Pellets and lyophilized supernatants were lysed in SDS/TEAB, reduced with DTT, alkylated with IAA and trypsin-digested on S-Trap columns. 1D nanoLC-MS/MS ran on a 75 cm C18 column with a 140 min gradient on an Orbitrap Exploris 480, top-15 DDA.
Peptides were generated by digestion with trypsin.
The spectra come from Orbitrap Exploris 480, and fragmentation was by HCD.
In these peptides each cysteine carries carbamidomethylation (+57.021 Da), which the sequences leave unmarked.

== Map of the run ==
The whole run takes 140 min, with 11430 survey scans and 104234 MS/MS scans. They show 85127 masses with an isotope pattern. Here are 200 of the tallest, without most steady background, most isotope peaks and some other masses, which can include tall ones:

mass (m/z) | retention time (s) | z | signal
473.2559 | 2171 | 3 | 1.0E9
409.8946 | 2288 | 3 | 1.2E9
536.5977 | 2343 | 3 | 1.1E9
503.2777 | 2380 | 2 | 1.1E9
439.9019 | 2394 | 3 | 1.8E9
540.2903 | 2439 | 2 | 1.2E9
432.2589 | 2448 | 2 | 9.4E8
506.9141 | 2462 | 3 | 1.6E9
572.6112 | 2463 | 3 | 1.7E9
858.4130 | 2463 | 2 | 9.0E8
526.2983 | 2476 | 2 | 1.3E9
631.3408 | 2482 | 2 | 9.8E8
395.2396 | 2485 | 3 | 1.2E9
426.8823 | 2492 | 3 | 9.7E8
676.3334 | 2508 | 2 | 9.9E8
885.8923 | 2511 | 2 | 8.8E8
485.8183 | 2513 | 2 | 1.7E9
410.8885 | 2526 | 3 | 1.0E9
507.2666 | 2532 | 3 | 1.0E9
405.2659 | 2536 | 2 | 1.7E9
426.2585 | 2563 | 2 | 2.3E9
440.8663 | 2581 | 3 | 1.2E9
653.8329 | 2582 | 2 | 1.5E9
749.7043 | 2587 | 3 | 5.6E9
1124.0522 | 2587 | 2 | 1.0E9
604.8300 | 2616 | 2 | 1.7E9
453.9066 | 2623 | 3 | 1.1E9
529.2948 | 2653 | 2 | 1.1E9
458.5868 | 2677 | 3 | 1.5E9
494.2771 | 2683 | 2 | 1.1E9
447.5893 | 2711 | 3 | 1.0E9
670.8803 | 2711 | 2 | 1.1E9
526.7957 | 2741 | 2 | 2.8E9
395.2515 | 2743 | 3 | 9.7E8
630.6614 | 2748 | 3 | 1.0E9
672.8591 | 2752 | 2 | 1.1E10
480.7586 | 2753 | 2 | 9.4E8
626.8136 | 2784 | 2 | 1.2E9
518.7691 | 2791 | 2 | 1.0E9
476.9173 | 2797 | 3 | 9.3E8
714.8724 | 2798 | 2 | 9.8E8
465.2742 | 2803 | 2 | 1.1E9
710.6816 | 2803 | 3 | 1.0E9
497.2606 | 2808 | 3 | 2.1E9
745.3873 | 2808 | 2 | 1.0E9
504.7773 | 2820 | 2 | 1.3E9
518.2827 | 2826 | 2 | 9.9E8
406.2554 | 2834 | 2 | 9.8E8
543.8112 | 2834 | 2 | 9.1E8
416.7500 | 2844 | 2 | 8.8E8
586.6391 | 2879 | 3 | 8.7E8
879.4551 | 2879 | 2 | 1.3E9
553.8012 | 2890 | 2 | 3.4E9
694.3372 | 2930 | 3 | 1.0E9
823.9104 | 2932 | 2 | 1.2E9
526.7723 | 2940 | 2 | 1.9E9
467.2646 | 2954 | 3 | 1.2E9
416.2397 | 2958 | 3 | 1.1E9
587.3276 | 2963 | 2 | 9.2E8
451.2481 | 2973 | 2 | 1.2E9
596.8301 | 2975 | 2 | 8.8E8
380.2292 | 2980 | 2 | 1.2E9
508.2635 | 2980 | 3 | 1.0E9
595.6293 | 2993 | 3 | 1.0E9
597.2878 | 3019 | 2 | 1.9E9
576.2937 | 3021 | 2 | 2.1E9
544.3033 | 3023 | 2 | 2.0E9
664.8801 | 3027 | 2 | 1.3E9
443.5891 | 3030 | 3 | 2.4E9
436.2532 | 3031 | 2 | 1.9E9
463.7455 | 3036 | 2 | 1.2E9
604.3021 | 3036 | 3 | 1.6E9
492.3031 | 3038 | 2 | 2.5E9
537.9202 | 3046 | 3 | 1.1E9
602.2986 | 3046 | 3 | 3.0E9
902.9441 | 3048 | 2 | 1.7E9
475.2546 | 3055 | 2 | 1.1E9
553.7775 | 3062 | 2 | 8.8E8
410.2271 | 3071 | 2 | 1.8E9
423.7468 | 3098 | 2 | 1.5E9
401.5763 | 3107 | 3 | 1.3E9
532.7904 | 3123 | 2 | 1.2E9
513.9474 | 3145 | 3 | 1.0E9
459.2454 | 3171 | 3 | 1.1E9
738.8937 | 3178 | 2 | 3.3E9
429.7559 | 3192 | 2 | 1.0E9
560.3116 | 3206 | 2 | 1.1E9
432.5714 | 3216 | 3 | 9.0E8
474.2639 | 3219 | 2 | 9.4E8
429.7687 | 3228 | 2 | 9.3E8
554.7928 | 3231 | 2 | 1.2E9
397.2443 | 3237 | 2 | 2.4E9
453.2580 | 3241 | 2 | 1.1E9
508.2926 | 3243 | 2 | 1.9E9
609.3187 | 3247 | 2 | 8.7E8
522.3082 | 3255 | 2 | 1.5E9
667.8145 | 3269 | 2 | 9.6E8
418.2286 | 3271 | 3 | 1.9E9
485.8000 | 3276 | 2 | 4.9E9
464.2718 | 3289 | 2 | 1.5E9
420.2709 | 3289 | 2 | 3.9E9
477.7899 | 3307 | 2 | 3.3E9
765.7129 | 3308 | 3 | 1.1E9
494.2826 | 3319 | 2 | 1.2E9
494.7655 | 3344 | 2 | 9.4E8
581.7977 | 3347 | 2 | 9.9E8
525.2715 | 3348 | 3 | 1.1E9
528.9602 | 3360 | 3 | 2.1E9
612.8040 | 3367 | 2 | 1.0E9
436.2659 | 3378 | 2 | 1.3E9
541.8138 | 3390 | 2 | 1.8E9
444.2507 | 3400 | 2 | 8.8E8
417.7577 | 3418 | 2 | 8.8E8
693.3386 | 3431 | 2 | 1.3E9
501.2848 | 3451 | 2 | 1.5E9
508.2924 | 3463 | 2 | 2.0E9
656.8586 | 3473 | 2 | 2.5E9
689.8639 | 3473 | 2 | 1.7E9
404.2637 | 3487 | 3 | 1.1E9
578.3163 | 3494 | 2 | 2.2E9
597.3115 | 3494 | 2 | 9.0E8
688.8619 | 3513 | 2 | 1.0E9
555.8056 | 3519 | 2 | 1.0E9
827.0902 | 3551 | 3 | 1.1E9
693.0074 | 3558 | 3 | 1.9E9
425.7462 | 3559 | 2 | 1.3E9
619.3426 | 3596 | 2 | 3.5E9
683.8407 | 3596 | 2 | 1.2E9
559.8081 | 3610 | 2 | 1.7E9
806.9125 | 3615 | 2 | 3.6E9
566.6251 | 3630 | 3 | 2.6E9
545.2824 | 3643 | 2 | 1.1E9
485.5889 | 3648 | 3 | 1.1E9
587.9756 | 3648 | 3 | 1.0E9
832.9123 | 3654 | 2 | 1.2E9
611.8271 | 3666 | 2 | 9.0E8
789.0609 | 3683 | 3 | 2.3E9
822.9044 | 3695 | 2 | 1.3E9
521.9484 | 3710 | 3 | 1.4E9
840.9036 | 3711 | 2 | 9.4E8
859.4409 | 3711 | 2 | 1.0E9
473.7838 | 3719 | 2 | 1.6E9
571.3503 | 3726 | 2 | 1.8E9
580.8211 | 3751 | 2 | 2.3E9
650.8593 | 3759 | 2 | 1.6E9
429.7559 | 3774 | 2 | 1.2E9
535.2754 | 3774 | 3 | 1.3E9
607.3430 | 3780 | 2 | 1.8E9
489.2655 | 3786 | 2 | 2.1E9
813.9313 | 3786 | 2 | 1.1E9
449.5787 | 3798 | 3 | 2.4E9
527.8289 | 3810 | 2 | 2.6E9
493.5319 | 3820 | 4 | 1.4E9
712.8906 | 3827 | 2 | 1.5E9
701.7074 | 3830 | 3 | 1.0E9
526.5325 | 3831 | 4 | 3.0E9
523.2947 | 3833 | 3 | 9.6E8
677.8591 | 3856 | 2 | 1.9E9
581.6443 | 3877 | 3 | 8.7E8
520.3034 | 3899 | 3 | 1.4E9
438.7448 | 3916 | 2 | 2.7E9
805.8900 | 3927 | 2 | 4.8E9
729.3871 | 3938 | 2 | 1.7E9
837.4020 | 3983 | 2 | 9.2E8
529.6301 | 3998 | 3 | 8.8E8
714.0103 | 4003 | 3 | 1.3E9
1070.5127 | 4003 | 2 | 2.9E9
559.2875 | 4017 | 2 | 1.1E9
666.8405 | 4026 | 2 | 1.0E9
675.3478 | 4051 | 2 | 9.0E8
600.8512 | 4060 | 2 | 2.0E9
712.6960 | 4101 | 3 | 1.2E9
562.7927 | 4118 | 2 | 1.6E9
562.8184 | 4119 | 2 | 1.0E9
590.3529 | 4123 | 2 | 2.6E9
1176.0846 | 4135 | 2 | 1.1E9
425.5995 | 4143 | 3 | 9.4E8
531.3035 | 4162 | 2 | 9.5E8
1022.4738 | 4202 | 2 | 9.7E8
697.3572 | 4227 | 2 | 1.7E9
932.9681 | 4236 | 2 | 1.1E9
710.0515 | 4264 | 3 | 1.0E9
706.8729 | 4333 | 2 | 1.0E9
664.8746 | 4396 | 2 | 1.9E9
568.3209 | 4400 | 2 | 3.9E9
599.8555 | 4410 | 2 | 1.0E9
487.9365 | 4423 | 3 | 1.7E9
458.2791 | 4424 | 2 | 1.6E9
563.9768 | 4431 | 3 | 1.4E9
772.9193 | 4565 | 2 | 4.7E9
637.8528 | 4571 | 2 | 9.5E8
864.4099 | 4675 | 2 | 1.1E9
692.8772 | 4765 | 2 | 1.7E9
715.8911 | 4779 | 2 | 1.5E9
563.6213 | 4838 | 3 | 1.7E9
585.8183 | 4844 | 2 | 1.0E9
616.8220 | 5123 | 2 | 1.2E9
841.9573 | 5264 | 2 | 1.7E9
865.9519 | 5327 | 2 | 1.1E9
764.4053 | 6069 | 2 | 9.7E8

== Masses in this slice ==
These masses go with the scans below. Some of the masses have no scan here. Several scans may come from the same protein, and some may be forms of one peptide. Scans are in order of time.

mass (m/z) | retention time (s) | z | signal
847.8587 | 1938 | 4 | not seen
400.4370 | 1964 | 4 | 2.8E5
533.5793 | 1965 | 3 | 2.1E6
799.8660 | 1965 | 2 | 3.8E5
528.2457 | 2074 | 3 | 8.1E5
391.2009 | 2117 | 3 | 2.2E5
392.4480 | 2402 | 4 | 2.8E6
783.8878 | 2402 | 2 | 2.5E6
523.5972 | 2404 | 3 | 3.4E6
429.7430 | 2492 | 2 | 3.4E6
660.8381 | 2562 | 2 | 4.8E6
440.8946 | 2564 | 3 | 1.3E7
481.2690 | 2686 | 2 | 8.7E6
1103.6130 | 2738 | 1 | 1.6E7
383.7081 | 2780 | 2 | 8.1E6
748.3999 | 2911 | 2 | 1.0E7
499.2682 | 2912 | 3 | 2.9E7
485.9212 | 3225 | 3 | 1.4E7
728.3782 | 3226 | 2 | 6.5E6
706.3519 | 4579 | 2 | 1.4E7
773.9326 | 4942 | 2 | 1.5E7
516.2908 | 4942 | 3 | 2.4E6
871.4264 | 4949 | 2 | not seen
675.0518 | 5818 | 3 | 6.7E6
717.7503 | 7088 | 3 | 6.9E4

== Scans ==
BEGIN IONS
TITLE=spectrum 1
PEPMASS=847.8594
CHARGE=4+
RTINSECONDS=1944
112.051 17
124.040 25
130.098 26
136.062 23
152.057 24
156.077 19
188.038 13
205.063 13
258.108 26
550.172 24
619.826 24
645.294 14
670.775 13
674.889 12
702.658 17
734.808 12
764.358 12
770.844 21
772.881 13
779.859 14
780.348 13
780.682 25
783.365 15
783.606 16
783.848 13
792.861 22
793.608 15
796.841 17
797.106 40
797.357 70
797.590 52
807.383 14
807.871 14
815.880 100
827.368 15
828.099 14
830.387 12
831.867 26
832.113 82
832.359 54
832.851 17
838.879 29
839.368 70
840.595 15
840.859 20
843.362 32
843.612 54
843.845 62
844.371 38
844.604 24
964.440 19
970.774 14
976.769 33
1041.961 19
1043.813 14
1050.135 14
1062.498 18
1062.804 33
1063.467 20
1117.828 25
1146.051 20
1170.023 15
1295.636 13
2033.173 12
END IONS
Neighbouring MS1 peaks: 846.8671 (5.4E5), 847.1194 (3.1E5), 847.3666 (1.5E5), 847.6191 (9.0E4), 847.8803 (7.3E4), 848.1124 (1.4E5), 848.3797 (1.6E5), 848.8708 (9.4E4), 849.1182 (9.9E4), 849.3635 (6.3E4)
Annotation: none
Rank 1: not identified

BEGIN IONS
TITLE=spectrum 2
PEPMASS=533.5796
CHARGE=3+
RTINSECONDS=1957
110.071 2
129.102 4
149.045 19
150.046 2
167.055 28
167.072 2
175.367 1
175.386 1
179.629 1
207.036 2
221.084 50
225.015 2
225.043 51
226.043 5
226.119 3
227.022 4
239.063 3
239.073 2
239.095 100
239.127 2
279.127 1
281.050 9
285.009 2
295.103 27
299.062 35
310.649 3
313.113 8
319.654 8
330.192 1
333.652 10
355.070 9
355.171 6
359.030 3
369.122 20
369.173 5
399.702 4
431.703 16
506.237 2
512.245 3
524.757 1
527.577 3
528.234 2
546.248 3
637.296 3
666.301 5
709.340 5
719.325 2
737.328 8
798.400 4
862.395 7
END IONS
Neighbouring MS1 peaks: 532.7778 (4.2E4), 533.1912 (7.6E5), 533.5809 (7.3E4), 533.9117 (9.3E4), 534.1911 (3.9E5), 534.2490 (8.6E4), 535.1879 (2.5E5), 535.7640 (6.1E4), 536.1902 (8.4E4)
Annotation: 431.703 y7^2 | 333.652 b5^2 | 737.328 b6 | 862.395 y7 | 369.173 b6^2 | 709.340 a6 | 666.301 b5 | 129.102 y1-18 | 798.400 y7-64 | 399.702 y7-64^2 | 512.245 prec-64^3 | 637.296 y5 | 527.577 prec-18^3 | 546.248 b9^2 | 110.071 H immonium | 719.325 b6-18
Rank 1: ENREHAPQEVM[Oxidation]DK [strong, 90%]

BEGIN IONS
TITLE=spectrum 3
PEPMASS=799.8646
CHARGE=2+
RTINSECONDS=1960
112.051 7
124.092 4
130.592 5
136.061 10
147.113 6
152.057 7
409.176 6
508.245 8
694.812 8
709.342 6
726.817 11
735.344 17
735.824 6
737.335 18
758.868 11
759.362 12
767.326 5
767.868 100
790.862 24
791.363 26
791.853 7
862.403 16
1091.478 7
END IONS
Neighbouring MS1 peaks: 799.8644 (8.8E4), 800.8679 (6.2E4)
Annotation: 767.868 prec-64^2 | 791.363 prec-17^2 | 790.862 prec-18^2 | 737.335 b6 | 735.344 y12^2 | 862.403 y7 | 726.817 b12^2 | 508.245 y4 | 1091.478 b9 | 147.113 y1 | 409.176 y3 | 709.342 a6
Rank 1: ENREHAPQEVM[Oxidation]DK [strong, 90%]

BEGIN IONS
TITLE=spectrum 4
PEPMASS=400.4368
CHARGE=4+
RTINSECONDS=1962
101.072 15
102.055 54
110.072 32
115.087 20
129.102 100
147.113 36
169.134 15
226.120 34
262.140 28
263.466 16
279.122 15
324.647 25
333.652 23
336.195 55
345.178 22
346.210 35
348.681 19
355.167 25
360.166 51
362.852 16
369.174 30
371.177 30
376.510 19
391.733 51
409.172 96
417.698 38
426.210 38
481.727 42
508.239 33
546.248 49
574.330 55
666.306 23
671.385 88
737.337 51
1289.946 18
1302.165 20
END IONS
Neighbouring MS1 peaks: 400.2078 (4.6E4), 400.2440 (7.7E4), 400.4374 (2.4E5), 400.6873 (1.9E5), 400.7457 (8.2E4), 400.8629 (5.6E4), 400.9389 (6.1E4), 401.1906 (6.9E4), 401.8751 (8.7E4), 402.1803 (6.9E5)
The same neutral mass as scan 2, at another charge and at about the same time. The peaks in common include scan 2's b5, b5^2, b6, b6^2 and b9^2.
Annotation: 129.102 y1-18 | 409.172 y3 | 102.055 a1 | 737.337 b6 | 360.166 b6-18^2 | 546.248 b9^2 | 481.727 b8^2 | 417.698 b7^2 | 147.113 y1 | 226.120 int. PQ | 508.239 y4 | 110.072 H immonium | 369.174 b6^2 | 262.140 y2 | 324.647 b5-18^2 | 333.652 b5^2 | 666.306 b5 | 345.178 y3-64 | 101.072 Q immonium
Rank 1: ENREHAPQEVM[Oxidation]DK [very strong, 99%]

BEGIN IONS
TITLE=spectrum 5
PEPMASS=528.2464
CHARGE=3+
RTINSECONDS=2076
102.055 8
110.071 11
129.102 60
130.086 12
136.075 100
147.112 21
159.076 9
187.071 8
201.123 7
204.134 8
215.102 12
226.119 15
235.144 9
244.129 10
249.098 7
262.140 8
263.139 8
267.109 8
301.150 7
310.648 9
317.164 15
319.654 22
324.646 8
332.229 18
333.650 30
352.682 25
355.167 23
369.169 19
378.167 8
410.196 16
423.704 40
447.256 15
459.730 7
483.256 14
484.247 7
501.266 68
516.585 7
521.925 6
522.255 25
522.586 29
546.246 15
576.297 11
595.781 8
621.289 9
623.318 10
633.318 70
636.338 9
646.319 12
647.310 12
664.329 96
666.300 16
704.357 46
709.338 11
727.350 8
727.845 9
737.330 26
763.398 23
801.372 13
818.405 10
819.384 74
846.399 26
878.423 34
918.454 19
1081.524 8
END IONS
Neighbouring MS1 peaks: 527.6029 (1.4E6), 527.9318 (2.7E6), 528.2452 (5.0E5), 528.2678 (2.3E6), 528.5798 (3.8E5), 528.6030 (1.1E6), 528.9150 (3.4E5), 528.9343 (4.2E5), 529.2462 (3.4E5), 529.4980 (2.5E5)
Relative to scan 3, this peptide measures about 16.00 Da lighter. Recurring here: that scan's b6 and y1. Shifted by that mass, divided by the ion's charge: that scan's y7 to 846.399, y12^2 to 727.350.
Annotation: 129.102 y1-18 | 423.704 y7^2 | 333.650 b5^2 | 737.330 b6 | 846.399 y7 | 147.112 y1 | 369.169 b6^2 | 666.300 b5 | 546.246 b9^2 | 130.086 y1-17 | 110.071 H immonium | 709.338 a6 | 244.129 y2-18 | 727.845 y12^2 isotope | 621.289 y5 | 102.055 a1 | 324.646 b5-18^2 | 595.781 b10^2 | 727.350 y12^2 | 262.140 y2
Rank 1: ENREHAPQEVMDK [very strong, 99%]
Another precursor seems to contribute: KGDTVYVNAGEDKGK (3+, m/z 527.60): 204.134 y2 | 301.150 b3 | 332.229 y3 | 447.256 y4 | 501.266 b5 | 576.297 y5 | 633.318 y6 | 664.329 b6 | 704.357 y7 | 763.398 b7

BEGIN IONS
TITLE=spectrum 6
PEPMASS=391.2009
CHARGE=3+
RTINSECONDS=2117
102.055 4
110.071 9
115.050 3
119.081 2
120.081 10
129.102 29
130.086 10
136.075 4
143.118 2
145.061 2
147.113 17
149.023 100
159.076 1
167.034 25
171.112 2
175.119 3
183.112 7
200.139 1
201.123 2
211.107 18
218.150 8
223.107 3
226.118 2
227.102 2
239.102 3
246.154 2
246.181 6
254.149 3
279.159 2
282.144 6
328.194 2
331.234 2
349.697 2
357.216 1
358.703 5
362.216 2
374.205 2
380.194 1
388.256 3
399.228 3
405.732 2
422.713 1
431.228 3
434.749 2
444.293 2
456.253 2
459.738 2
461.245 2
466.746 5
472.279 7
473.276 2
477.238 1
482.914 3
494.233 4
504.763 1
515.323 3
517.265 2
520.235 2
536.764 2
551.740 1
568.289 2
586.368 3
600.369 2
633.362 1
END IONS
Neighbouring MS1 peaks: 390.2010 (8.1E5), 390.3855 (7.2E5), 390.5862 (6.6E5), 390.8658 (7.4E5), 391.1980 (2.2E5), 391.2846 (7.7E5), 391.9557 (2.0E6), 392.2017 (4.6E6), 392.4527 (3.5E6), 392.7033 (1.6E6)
Annotation: none
Rank 1: no peptide assigned

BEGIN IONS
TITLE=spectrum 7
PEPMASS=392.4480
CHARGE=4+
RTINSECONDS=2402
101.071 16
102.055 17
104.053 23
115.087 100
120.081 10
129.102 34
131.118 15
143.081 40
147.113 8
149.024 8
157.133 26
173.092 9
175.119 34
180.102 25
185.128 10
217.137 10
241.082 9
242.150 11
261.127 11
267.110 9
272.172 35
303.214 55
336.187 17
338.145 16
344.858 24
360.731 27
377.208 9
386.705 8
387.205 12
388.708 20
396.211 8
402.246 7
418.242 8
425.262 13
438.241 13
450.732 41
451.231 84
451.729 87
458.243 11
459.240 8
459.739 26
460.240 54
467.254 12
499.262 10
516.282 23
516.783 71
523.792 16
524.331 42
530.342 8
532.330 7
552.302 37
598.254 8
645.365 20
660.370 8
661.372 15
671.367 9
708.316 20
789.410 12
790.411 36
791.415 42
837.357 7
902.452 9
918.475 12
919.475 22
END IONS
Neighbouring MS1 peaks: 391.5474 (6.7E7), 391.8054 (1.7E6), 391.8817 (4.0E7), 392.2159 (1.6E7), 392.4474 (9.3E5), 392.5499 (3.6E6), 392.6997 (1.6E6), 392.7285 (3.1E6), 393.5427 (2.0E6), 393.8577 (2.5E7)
Annotation: 175.119 y1 | 104.053 M immonium | 645.365 y5 | 388.708 y6^2 | 102.055 a1 | 101.071 Q immonium | 338.145 b3 | 438.241 y7^2 | 267.110 b2 | 530.342 y4 | 402.246 y3
Rank 1: EHAPQEVMDKVQR [strong, 90%]

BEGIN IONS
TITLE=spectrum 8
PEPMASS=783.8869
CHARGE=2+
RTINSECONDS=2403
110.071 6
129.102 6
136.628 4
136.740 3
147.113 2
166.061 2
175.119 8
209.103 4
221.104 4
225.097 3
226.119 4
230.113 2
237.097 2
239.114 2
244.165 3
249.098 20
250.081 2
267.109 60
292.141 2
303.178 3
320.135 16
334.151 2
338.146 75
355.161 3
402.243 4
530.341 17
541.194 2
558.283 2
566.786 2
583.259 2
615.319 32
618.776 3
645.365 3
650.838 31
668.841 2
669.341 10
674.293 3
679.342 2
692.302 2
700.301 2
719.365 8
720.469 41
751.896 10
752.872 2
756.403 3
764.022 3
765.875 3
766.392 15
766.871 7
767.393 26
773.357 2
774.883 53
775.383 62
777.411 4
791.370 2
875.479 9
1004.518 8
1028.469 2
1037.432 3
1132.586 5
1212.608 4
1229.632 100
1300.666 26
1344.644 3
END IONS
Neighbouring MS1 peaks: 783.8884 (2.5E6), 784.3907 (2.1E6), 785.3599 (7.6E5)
Same neutral mass as scan 7, in a different charge state and at about the same time. Recurring here: scan 7's b2, b3, y1, y3, y4 and y5.
Annotation: 1229.632 y10 | 338.146 b3 | 775.383 prec-17^2 | 267.109 b2 | 774.883 prec-18^2 | 615.319 y10^2 | 650.838 y11^2 | 1300.666 y11 | 249.098 b2-18 | 530.341 y4 | 320.135 b3-18 | 875.479 y7 | 175.119 y1 | 1004.518 y8 | 719.365 y12^2 | 110.071 H immonium | 1132.586 y9 | 1212.608 y10-17 | 209.103 int. HA | 402.243 y3 | 226.119 int. PQ | 645.365 y5 | 303.178 y2 | 1037.432 b9 | 674.293 b6-18 | 355.161 int. PQE | 791.370 b7 | 692.302 b6 | 700.301 int. PQEVMD | 558.283 y9-17^2 | 566.786 y9^2 | 773.357 b7-18 | 239.114 a2
Rank 1: EHAPQEVMDKVQR [very strong, 99%]

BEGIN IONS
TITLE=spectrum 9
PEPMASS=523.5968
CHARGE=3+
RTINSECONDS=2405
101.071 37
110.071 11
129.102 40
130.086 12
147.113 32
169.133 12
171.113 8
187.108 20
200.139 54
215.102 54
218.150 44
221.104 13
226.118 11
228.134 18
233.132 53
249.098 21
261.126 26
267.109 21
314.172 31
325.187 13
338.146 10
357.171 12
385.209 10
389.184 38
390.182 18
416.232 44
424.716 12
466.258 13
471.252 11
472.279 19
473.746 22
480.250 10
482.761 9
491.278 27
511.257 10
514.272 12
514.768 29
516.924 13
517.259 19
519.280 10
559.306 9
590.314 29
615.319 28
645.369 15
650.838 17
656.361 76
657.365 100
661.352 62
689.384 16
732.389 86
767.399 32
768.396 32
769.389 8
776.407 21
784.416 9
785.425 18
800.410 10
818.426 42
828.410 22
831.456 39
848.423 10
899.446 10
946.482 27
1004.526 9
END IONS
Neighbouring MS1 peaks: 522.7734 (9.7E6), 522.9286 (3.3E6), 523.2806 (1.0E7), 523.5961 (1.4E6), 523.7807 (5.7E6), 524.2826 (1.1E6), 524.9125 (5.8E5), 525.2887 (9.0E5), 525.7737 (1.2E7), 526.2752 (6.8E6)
Annotation: 101.071 Q immonium | 615.319 y10^2 | 776.407 y6 | 249.098 b2-18 | 267.109 b2 | 517.259 prec-18^3 isotope | 650.838 y11^2 | 645.369 y5 | 516.924 prec-18^3 | 110.071 H immonium | 338.146 b3 | 1004.526 y8
Rank 1: EHAPQEVMDKVQR with an M+2 precursor [moderate, 65%]

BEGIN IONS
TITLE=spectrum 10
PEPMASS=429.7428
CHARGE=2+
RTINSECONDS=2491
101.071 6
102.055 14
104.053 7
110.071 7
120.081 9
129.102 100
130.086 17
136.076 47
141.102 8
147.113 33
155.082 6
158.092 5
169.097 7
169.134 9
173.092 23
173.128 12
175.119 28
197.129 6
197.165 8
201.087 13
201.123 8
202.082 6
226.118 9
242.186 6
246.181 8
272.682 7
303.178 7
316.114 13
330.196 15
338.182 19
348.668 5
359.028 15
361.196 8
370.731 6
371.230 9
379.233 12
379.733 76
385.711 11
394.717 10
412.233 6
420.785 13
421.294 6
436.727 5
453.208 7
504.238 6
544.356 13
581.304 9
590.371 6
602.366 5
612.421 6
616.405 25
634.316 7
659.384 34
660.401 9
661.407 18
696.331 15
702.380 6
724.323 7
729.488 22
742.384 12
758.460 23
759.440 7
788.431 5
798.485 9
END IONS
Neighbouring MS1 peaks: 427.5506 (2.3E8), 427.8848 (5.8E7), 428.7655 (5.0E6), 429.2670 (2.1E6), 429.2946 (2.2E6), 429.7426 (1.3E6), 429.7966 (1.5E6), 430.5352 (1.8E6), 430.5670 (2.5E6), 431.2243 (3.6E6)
Annotation: none
Rank 1: unknown

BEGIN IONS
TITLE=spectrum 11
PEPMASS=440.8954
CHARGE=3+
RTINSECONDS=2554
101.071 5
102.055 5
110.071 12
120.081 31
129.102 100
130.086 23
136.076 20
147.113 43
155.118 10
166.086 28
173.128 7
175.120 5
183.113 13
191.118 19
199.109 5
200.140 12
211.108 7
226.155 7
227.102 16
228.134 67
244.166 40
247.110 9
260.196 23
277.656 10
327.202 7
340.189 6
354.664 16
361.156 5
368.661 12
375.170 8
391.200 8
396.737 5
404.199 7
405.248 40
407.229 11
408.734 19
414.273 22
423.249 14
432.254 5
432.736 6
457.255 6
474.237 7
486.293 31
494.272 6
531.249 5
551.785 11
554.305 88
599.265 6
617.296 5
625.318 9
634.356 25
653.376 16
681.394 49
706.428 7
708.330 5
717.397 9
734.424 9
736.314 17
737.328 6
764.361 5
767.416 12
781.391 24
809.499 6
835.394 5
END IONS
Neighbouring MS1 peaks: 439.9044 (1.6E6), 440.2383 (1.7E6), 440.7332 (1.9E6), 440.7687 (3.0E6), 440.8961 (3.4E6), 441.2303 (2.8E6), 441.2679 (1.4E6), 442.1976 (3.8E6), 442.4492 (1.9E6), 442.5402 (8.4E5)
Annotation: 129.102 y1-18 | 147.113 y1 | 120.081 F immonium | 486.293 y4 | 260.196 y2 | 130.086 y1-17 | 191.118 a2 | 736.314 b6 | 110.071 H immonium | 368.661 b6^2 | 551.785 y9^2 | 625.318 y10^2 | 494.272 y8^2 | 340.189 int. PEI | 101.071 Q immonium | 102.055 E immonium | 531.249 b9^2
Rank 1: AFDHQHVPEIK [very strong, 99%]
Another precursor seems to contribute: INVPANPR (2+, m/z 440.75): 175.120 y1 | 228.134 b2 | 327.202 b3 | 554.305 y5 | 653.376 y6 | 767.416 y7

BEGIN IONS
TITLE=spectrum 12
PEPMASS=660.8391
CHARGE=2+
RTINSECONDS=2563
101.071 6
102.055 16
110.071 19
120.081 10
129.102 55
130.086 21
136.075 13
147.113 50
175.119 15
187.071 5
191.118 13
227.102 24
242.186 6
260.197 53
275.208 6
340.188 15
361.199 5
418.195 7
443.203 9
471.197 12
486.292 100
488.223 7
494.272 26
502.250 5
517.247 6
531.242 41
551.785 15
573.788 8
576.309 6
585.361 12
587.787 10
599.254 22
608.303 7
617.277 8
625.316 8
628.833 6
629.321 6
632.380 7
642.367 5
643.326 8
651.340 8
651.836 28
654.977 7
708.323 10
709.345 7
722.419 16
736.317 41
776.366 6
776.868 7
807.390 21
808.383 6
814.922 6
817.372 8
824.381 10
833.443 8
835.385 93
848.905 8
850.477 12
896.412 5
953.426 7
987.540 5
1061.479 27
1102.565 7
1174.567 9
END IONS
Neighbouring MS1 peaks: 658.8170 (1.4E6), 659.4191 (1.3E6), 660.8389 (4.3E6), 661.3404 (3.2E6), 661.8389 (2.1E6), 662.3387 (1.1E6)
Same neutral mass as scan 11, in a different charge state and at about the same time. The peaks in common include that scan's b6, b9^2, y1, y2, y4, y8^2, y9^2 and y10^2.
Annotation: 486.292 y4 | 835.385 b7 | 129.102 y1-18 | 260.197 y2 | 147.113 y1 | 736.317 b6 | 531.242 b9^2 | 651.836 prec-18^2 | 1061.479 b9 | 494.272 y8^2 | 227.102 int. PE | 599.254 b5 | 807.390 a7 | 130.086 y1-17 | 110.071 H immonium | 722.419 y6 | 102.055 E immonium | 340.188 int. PEI | 551.785 y9^2 | 191.118 a2 | 471.197 b4 | 585.361 y5 | 850.477 y7 | 587.787 b10^2 | 708.323 a6 | 120.081 F immonium | 1174.567 b10 | 443.203 a4 | 625.316 y10^2 | 817.372 b7-18 | 833.443 y7-17 | 1102.565 y9 | 418.195 b7^2 | 242.186 y2-18 | 101.071 Q immonium | 502.250 int. HQHV | 987.540 y8
Rank 1: AFDHQHVPEIK [very strong, 99%]

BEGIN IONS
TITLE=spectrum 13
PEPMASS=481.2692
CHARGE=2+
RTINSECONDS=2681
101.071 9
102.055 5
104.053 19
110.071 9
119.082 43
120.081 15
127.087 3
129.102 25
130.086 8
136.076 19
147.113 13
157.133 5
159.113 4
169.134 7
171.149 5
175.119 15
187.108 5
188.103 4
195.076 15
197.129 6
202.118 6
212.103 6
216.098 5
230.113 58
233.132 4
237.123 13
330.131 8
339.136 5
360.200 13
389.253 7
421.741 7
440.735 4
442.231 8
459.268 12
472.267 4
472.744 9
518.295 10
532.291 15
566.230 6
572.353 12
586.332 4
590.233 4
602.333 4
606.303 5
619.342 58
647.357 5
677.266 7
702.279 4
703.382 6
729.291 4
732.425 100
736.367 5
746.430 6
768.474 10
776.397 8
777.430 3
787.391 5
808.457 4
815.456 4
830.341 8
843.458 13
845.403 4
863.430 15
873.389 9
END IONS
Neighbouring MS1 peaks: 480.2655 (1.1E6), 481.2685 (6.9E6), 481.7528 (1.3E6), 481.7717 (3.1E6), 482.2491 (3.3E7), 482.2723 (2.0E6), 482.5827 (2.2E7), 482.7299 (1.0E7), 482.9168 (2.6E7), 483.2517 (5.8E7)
Annotation: 732.425 y6 | 230.113 b2 | 619.342 y5 | 175.119 y1 | 843.458 y7-17 | 518.295 y4 | 101.071 Q immonium | 421.741 y7-18^2 | 389.253 y3 | 212.103 b2-18 | 202.118 a2 | 102.055 E immonium | 472.267 prec-18^2
Rank 1: TQITETLR [very strong, 99%]
Another precursor seems to contribute: RGDM[Oxidation]NSPVLVGGAR (3+, m/z 482.25): 360.200 y4 | 459.268 y5 | 572.353 y6 | 590.233 b5 | 677.266 b6 | 768.474 y8 | 873.389 b8

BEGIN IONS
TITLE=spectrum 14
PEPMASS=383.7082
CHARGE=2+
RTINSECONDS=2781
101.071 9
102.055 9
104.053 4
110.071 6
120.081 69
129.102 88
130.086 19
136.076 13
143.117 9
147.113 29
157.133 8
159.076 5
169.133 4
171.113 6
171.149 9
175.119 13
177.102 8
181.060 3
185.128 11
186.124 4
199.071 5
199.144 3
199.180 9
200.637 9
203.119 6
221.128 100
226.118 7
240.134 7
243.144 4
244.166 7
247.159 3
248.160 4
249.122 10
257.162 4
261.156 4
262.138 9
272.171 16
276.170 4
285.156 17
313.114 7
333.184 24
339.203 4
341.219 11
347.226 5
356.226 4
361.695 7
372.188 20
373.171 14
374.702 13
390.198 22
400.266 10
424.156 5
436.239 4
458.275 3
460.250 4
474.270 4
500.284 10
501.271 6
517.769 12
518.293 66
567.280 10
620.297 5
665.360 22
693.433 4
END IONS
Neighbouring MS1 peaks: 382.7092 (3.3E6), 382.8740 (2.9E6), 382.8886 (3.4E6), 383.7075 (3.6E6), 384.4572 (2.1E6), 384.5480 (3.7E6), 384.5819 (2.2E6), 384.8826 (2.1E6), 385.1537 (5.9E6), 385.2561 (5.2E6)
Annotation: 129.102 y1-18 | 120.081 F immonium | 147.113 y1 | 130.086 y1-17 | 374.702 prec-18^2 | 262.138 y2 | 240.134 b3-17 | 620.297 b6 | 257.162 b3 | 186.124 b2
Rank 1: KGAFTDK [weak, 45%]

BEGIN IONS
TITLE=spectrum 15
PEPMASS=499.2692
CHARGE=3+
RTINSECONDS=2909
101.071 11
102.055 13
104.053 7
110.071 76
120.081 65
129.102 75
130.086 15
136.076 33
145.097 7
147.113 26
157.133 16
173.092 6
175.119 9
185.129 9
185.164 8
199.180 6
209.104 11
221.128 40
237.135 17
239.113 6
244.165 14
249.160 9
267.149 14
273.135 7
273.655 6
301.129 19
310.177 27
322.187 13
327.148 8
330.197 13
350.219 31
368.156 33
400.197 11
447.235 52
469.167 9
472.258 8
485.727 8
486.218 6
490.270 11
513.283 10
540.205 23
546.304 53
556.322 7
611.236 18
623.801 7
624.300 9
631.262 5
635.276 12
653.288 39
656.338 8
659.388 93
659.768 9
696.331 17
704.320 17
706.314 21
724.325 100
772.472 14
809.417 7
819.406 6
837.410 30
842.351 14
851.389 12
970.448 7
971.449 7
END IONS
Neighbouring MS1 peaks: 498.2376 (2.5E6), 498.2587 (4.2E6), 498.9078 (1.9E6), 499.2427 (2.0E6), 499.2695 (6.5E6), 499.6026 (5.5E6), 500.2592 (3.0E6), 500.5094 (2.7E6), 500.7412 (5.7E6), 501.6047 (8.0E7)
Annotation: 724.325 b7 | 659.388 y5 | 110.071 H immonium | 129.102 y1-18 | 546.304 y4 | 447.235 y3 | 653.288 b6 | 136.076 Y immonium | 350.219 int. LVH | 837.410 b8 | 310.177 y2 | 147.113 y1 | 706.314 b7-18 | 301.129 int. HY | 237.135 int. VH | 696.331 a7 | 157.133 a2 | 130.086 y1-17 | 772.472 y6 | 330.197 y5^2 | 322.187 b3 | 635.276 b6-18 | 400.197 int. VHY | 209.104 int. AH | 513.283 int. LVHY | 185.129 b2 | 469.167 int. HTDD | 327.148 b6^2 | 656.338 y11^2 | 273.135 int. HY-28 | 809.417 a8 | 273.655 y4^2 | 819.406 b8-18 | 239.113 int. HT
Rank 1: IAHTDDAILVHYK [very strong, 99%]

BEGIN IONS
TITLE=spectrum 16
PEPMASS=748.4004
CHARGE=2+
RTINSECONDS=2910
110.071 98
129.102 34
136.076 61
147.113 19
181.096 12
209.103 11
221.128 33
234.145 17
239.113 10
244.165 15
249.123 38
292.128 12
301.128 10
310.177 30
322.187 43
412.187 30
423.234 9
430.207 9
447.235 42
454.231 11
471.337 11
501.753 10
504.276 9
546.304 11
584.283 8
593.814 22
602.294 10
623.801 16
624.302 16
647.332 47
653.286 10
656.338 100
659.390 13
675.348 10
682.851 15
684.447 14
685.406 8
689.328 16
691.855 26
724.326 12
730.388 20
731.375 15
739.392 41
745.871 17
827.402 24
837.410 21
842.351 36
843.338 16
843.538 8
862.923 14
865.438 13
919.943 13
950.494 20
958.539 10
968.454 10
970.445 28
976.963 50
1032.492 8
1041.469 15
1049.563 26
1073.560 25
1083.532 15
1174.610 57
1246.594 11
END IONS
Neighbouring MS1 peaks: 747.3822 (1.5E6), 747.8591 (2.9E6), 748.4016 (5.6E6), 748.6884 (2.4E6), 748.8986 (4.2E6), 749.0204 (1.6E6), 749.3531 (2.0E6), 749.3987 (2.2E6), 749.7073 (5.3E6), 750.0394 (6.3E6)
The same neutral mass as scan 15, at another charge and at about the same time. The peaks in common include scan 15's b7, b8, y1, y2, y3, y4, y5 and y11^2.
Annotation: 656.338 y11^2 | 110.071 H immonium | 136.076 Y immonium | 1174.610 y10 | 647.332 y11-18^2 | 322.187 b3 | 447.235 y3 | 739.392 prec-18^2 | 129.102 y1-18 | 310.177 y2 | 691.855 y12^2 | 1049.563 b10 | 1073.560 y9 | 593.814 b11^2 | 837.410 b8 | 950.494 b9 | 147.113 y1 | 682.851 y12-18^2 | 659.390 y5 | 724.326 b7 | 209.103 int. AH | 546.304 y4 | 958.539 y8 | 239.113 int. HT | 653.286 b6 | 675.348 b12^2 | 301.128 int. HY | 423.234 b4 | 430.207 y3-17
Rank 1: IAHTDDAILVHYK [very strong, 99%]

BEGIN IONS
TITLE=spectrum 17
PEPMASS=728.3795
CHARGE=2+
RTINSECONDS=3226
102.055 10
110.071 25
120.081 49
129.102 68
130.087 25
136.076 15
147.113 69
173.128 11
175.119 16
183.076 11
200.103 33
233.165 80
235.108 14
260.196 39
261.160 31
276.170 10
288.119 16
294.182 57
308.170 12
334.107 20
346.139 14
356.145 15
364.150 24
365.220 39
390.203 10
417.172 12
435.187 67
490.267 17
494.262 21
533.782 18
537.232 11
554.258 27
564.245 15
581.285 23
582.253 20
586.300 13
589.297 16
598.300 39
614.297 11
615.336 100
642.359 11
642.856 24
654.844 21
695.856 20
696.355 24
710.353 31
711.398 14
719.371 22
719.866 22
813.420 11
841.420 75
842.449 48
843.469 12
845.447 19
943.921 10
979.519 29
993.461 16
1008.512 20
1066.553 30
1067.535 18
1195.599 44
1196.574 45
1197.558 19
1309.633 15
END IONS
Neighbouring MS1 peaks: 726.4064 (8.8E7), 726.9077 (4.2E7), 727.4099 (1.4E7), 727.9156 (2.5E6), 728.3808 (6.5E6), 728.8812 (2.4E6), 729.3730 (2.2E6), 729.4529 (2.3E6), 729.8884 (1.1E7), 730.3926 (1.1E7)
Annotation: 615.336 y5 | 233.165 a2 | 841.420 b7 | 147.113 y1 | 129.102 y1-18 | 120.081 F immonium | 1196.574 b10 | 1195.599 y10 | 260.196 y2 | 598.300 y10^2 | 261.160 b2 | 1066.553 y9 | 979.519 y8 | 110.071 H immonium | 130.087 y1-17 | 719.866 prec-17^2 | 719.371 prec-18^2 | 654.844 y11^2 | 533.782 y9^2 | 490.267 y8^2 | 589.297 y10-18^2 | 1309.633 b11 | 356.145 int. PEE | 711.398 y6-17 | 586.300 a5 | 813.420 a7 | 614.297 b5 | 102.055 E immonium | 390.203 b3
Rank 1: FIESHNIPEELK [very strong, 99%]

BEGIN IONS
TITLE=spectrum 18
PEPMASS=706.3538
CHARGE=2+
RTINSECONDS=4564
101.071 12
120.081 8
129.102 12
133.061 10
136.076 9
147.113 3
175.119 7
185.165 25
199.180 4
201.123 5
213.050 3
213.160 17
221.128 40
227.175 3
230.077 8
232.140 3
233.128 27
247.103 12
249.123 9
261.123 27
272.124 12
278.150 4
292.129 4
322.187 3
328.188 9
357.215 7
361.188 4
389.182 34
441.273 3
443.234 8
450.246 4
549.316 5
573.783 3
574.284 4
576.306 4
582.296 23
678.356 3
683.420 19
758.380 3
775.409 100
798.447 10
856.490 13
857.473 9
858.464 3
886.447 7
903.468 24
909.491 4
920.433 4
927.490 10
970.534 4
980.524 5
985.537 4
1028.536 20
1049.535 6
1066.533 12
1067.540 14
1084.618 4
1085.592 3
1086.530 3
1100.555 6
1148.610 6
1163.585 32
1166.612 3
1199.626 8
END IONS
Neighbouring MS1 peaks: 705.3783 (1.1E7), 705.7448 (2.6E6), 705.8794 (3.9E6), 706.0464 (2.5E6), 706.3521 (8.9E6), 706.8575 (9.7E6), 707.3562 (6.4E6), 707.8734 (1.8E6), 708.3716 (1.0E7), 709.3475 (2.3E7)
Annotation: 775.409 y6 | 221.128 a2 | 389.182 int. PYQ | 1163.585 y9 | 261.123 int. PY | 233.128 int. PY-28 | 903.468 y7 | 582.296 y9^2 | 1067.540 y8 isotope | 1066.533 y8 | 101.071 Q immonium | 249.123 b2 | 136.076 Y immonium | 120.081 F immonium | 443.234 y7-18^2 | 175.119 y1 | 886.447 y7-17 | 549.316 y4 | 292.129 int. YQ | 450.246 y3 | 574.284 y9-17^2 isotope | 758.380 y6-17 | 678.356 y5 | 322.187 y2 | 573.783 y9-17^2
Rank 1: TFPYQPEVQFR [very strong, 99%]

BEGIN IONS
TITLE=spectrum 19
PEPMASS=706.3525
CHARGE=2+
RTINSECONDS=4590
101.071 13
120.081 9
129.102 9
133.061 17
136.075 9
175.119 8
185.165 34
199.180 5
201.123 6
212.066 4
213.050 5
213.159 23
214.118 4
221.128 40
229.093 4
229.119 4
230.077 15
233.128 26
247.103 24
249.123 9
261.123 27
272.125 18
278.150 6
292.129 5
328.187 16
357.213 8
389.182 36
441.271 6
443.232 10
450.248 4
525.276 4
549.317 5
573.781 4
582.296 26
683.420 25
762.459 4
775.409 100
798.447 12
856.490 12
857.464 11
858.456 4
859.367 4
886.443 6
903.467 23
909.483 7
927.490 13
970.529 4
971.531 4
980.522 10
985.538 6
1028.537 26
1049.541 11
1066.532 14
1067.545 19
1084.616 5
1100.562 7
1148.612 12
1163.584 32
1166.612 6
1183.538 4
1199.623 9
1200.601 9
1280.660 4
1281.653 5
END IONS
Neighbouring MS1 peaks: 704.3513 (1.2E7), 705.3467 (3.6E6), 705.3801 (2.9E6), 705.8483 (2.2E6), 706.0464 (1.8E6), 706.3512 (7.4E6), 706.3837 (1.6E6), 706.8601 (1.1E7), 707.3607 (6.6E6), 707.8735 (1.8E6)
The same precursor as scan 18 and at about the same time. Shared peaks include that scan's y1, y3, y4, y6, y7, y8, y9 and y9^2.
Annotation: 775.409 y6 | 221.128 a2 | 389.182 int. PYQ | 1163.584 y9 | 582.296 y9^2 | 903.467 y7 | 1066.532 y8 | 101.071 Q immonium | 443.232 y7-18^2 | 249.123 b2 | 136.075 Y immonium | 120.081 F immonium | 175.119 y1 | 886.443 y7-17 | 549.317 y4 | 450.248 y3 | 573.781 y9-17^2
Rank 1: TFPYQPEVQFR [very strong, 99%]
Another precursor seems to contribute: VLDLIAHM[Oxidation]ASVNN (2+, m/z 706.87): 133.061 y1 | 213.159 b2 | 247.103 y2 | 328.187 b3 | 441.271 b4 | 859.367 y8 | 909.483 b8 | 980.522 b9 | 1280.660 b12

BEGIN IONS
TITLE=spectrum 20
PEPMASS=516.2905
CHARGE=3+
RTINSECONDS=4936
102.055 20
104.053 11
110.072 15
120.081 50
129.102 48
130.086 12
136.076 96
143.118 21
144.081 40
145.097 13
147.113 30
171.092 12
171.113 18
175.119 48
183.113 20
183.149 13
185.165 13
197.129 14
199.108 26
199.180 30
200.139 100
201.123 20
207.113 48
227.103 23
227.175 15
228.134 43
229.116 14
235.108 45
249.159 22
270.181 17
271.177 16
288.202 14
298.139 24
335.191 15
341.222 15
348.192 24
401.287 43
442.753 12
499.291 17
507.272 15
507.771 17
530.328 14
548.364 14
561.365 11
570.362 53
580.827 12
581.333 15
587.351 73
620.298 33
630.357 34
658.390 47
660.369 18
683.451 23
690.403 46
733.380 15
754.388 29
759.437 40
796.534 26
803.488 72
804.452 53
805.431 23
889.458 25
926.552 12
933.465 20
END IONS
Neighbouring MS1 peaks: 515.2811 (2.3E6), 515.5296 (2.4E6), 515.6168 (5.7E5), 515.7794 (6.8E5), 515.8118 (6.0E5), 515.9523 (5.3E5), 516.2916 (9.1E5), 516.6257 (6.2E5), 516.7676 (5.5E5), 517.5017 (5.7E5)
Annotation: 136.076 Y immonium | 587.351 y5 | 175.119 y1 | 129.102 a2 | 658.390 y6 | 228.134 int. IGG | 401.287 y3 | 759.437 y7 | 102.055 E immonium | 270.181 b3 | 271.177 y2-17 | 530.328 y4 | 288.202 y2
Rank 1: VGIIGGAGYTAGELIR [very strong, 99%]

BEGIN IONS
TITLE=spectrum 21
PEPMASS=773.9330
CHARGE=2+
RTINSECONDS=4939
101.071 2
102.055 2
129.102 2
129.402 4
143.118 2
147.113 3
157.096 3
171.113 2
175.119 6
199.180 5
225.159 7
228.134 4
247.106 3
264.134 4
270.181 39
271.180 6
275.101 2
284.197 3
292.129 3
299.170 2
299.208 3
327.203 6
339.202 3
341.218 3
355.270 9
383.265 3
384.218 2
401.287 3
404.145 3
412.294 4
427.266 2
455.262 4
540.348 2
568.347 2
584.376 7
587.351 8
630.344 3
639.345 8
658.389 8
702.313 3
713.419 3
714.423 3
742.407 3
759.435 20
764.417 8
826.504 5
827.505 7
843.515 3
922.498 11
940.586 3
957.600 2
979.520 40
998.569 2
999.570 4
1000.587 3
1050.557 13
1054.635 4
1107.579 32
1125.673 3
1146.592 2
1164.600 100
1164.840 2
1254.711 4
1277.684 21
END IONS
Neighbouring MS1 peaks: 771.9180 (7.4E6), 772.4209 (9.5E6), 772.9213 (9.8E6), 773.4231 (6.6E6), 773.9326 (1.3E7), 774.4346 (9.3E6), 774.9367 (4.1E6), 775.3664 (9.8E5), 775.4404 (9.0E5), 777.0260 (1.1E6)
The same neutral mass as scan 20, in a different charge state and at about the same time. Shared peaks include that scan's b3, y1, y3, y5, y6 and y7.
Annotation: 1164.600 y12 | 979.520 y9 | 270.181 b3 | 1107.579 y11 | 1277.684 y13 | 759.435 y7 | 1050.557 y10 | 922.498 y8 | 355.270 a4 | 639.345 y13^2 | 658.389 y6 | 587.351 y5 | 175.119 y1 | 228.134 int. IGG | 383.265 b4 | 401.287 y3 | 742.407 y7-17 | 630.344 y13-18^2 | 341.218 int. GIIG | 157.096 b2 | 284.197 int. GII | 292.129 int. AGY | 129.102 a2 | 299.170 int. IGGA | 171.113 int. GI | 568.347 b7 | 102.055 E immonium | 143.118 int. GI-28 | 540.348 a7
Rank 1: VGIIGGAGYTAGELIR [very strong, 99%]

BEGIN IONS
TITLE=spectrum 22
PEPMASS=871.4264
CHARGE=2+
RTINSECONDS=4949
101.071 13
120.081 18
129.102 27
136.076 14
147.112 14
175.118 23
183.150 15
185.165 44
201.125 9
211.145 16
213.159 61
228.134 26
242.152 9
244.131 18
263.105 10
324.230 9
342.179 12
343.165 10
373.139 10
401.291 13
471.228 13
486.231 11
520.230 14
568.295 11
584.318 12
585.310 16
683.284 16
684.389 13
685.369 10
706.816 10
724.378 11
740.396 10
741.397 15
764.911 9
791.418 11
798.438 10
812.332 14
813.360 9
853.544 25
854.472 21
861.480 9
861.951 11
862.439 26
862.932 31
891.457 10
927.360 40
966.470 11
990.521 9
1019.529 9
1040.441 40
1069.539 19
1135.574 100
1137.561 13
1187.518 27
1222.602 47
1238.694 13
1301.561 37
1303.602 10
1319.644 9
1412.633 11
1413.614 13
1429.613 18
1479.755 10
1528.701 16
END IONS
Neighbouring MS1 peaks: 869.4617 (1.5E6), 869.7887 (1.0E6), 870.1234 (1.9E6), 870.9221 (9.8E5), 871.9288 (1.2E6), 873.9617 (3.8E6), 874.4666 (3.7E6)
Annotation: 213.159 b2 | 185.165 a2 | 1040.441 y8 | 927.360 y7 | 1301.561 y10 | 1187.518 y9 | 175.118 y1 | 1429.613 y11 | 120.081 F immonium | 683.284 y5 | 1528.701 y12 | 812.332 y6 | 520.230 y4 | 136.076 Y immonium | 101.071 Q immonium | 342.179 int. VQN
Rank 1: VIVQNFIDEYCQGR with an M+1 precursor [strong, 90%]

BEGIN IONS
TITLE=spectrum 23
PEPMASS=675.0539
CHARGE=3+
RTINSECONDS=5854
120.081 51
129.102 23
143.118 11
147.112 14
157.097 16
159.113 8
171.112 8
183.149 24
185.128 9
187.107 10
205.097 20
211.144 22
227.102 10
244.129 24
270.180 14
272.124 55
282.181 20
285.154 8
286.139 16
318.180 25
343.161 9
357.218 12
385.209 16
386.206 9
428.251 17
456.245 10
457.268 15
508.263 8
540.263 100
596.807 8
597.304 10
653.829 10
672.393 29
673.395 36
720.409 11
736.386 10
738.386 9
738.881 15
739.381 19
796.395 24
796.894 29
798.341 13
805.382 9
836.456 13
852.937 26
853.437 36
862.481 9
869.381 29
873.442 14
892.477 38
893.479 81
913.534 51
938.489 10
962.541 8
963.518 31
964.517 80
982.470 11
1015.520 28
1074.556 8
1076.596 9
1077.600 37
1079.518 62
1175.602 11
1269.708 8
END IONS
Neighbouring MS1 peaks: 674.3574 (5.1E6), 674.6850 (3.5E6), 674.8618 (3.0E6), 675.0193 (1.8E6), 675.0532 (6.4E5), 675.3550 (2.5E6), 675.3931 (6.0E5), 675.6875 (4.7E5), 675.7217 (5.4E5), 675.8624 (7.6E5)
Annotation: 913.534 y8 | 129.102 y1-18 | 282.181 b3-18 | 457.268 y8^2 | 147.112 y1 | 720.409 y13^2 | 187.107 b2 | 862.481 y16^2 | 159.113 a2 | 962.541 y18^2 | 1269.708 y11
Rank 1: VSLANVAVENIPALLDKEK [strong, 90%]
Another precursor seems to contribute: GVIPLAAM[Oxidation]FEER (2+, m/z 674.85): 157.097 b2 | 270.180 b3 | 798.341 y6 | 869.381 y7 | 982.470 y8 | 1079.518 y9

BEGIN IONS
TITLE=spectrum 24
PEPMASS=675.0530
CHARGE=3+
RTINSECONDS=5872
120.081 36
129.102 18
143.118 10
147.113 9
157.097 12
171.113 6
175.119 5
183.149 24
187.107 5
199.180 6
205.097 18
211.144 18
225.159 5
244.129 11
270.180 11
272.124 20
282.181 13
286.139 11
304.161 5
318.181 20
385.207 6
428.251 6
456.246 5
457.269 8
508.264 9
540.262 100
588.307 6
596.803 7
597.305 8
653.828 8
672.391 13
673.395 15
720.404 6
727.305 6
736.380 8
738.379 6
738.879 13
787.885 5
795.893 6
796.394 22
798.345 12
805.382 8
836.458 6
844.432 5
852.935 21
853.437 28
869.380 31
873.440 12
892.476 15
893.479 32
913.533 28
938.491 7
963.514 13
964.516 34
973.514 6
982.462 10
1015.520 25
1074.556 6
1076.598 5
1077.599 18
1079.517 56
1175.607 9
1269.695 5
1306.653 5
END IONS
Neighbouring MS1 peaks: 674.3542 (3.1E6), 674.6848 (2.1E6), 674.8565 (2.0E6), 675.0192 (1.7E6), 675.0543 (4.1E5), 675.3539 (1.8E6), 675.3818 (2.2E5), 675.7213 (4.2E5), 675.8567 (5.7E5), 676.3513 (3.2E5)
The same precursor as scan 23 and at about the same time. The peaks in common include scan 23's b2, y1, y8, y8^2, y11 and y13^2.
Annotation: 913.533 y8 | 129.102 y1-18 | 282.181 b3-18 | 147.113 y1 | 457.269 y8^2 | 720.404 y13^2 | 187.107 b2 | 1269.695 y11
Rank 1: VSLANVAVENIPALLDKEK [strong, 90%]
Another precursor seems to contribute: GVIPLAAM[Oxidation]FEER (2+, m/z 674.85): 157.097 b2 | 175.119 y1 | 270.180 b3 | 304.161 y2 | 727.305 y5 | 798.345 y6 | 869.380 y7 | 982.462 y8 | 1079.517 y9

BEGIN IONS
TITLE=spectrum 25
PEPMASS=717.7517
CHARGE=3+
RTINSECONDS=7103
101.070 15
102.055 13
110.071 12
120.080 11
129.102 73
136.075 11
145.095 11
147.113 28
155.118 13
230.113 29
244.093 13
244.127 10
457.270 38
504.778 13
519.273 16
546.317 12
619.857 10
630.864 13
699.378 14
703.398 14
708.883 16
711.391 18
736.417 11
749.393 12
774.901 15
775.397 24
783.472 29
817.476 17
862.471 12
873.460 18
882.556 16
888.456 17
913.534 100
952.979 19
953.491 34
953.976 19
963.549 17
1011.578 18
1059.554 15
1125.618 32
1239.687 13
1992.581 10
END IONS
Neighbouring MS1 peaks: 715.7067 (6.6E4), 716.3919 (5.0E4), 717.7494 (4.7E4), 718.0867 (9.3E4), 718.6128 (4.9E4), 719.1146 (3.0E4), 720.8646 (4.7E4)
Compared with scan 23, this peptide measures about 128.09 Da heavier. Recurring here: that scan's y1, y8, y8^2 and y16^2.
Annotation: 913.534 y8 | 129.102 y1-18 | 457.270 y8^2 | 1125.618 b11 | 783.472 b8 | 147.113 y1 | 711.391 y13-18^2 | 1011.578 b10 | 519.273 y4 | 102.055 E immonium | 862.471 y16^2 | 619.857 b12^2
Rank 1: KVSLANVAVENIPALLDKEK [strong, 90%]

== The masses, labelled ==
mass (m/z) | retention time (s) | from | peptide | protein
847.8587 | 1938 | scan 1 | unlabelled | -
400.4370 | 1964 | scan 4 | ENREHAPQEVM[Oxidation]DK | Carbohydrate-binding domain-containing protein (A0A3E4KS58)
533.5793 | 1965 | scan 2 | ENREHAPQEVM[Oxidation]DK | Carbohydrate-binding domain-containing protein (A0A3E4KS58)
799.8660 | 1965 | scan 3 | ENREHAPQEVM[Oxidation]DK | Carbohydrate-binding domain-containing protein (A0A3E4KS58)
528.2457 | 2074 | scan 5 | ENREHAPQEVMDK | Carbohydrate-binding domain-containing protein (A0A3E4KS58)
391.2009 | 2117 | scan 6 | unlabelled | -
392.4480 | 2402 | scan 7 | EHAPQEVMDKVQR | Carbohydrate-binding domain-containing protein (A0A3E4KS58)
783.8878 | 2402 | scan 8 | EHAPQEVMDKVQR | Carbohydrate-binding domain-containing protein (A0A3E4KS58)
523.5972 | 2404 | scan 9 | EHAPQEVMDKVQR with an M+2 precursor (uncertain) | Carbohydrate-binding domain-containing protein (A0A3E4KS58), if the peptide is right
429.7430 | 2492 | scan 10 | unlabelled | -
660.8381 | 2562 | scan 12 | AFDHQHVPEIK | argC
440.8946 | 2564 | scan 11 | AFDHQHVPEIK | argC
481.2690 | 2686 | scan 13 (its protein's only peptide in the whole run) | TQITETLR | DUF5683 domain-containing protein (A0A6N2WE94) (rests on one peptide)
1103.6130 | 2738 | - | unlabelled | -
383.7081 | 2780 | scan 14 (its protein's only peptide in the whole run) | KGAFTDK (only a guess) | RagB/SusD family nutrient uptake outer membrane protein (A0A943HRY2), if the peptide is right (rests on one peptide)
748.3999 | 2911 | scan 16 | IAHTDDAILVHYK | Carbohydrate-binding domain-containing protein (A0A3E4KS58)
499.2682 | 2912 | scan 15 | IAHTDDAILVHYK | Carbohydrate-binding domain-containing protein (A0A3E4KS58)
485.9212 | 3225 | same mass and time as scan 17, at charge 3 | FIESHNIPEELK | argC
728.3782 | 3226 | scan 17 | FIESHNIPEELK | argC
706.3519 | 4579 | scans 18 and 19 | TFPYQPEVQFR | Carbohydrate-binding domain-containing protein (A0A3E4KS58)
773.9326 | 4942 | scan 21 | VGIIGGAGYTAGELIR | argC
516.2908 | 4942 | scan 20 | VGIIGGAGYTAGELIR | argC
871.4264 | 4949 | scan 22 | VIVQNFIDEYCQGR with an M+1 precursor | tRNA-specific 2-thiouridylase MnmA (A0A6N2XFW3)
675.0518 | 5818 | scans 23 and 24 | VSLANVAVENIPALLDKEK | Carbohydrate-binding domain-containing protein (A0A3E4KS58)
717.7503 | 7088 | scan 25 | KVSLANVAVENIPALLDKEK | Carbohydrate-binding domain-containing protein (A0A3E4KS58)

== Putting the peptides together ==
- Scans 2, 3, 4, 5, 7, 8, 15, 16, 18, 19, 23, 24 and 25: 6 peptides of Carbohydrate-binding domain-containing protein (DWX27_01765, A0A3E4KS58, Bacteroides intestinalis). These scans cover residues 43-62, 75-98 and 153-168 of its 251 residues. Scan 9 may belong here too.
- Scans 11, 12, 17, 20 and 21: 3 peptides of N-acetyl-gamma-glutamyl-phosphate reductase (argC, A0A3E4KWX2, Bacteroides intestinalis). These scans cover residues 4-19, 81-92 and 187-197 of its 322 residues.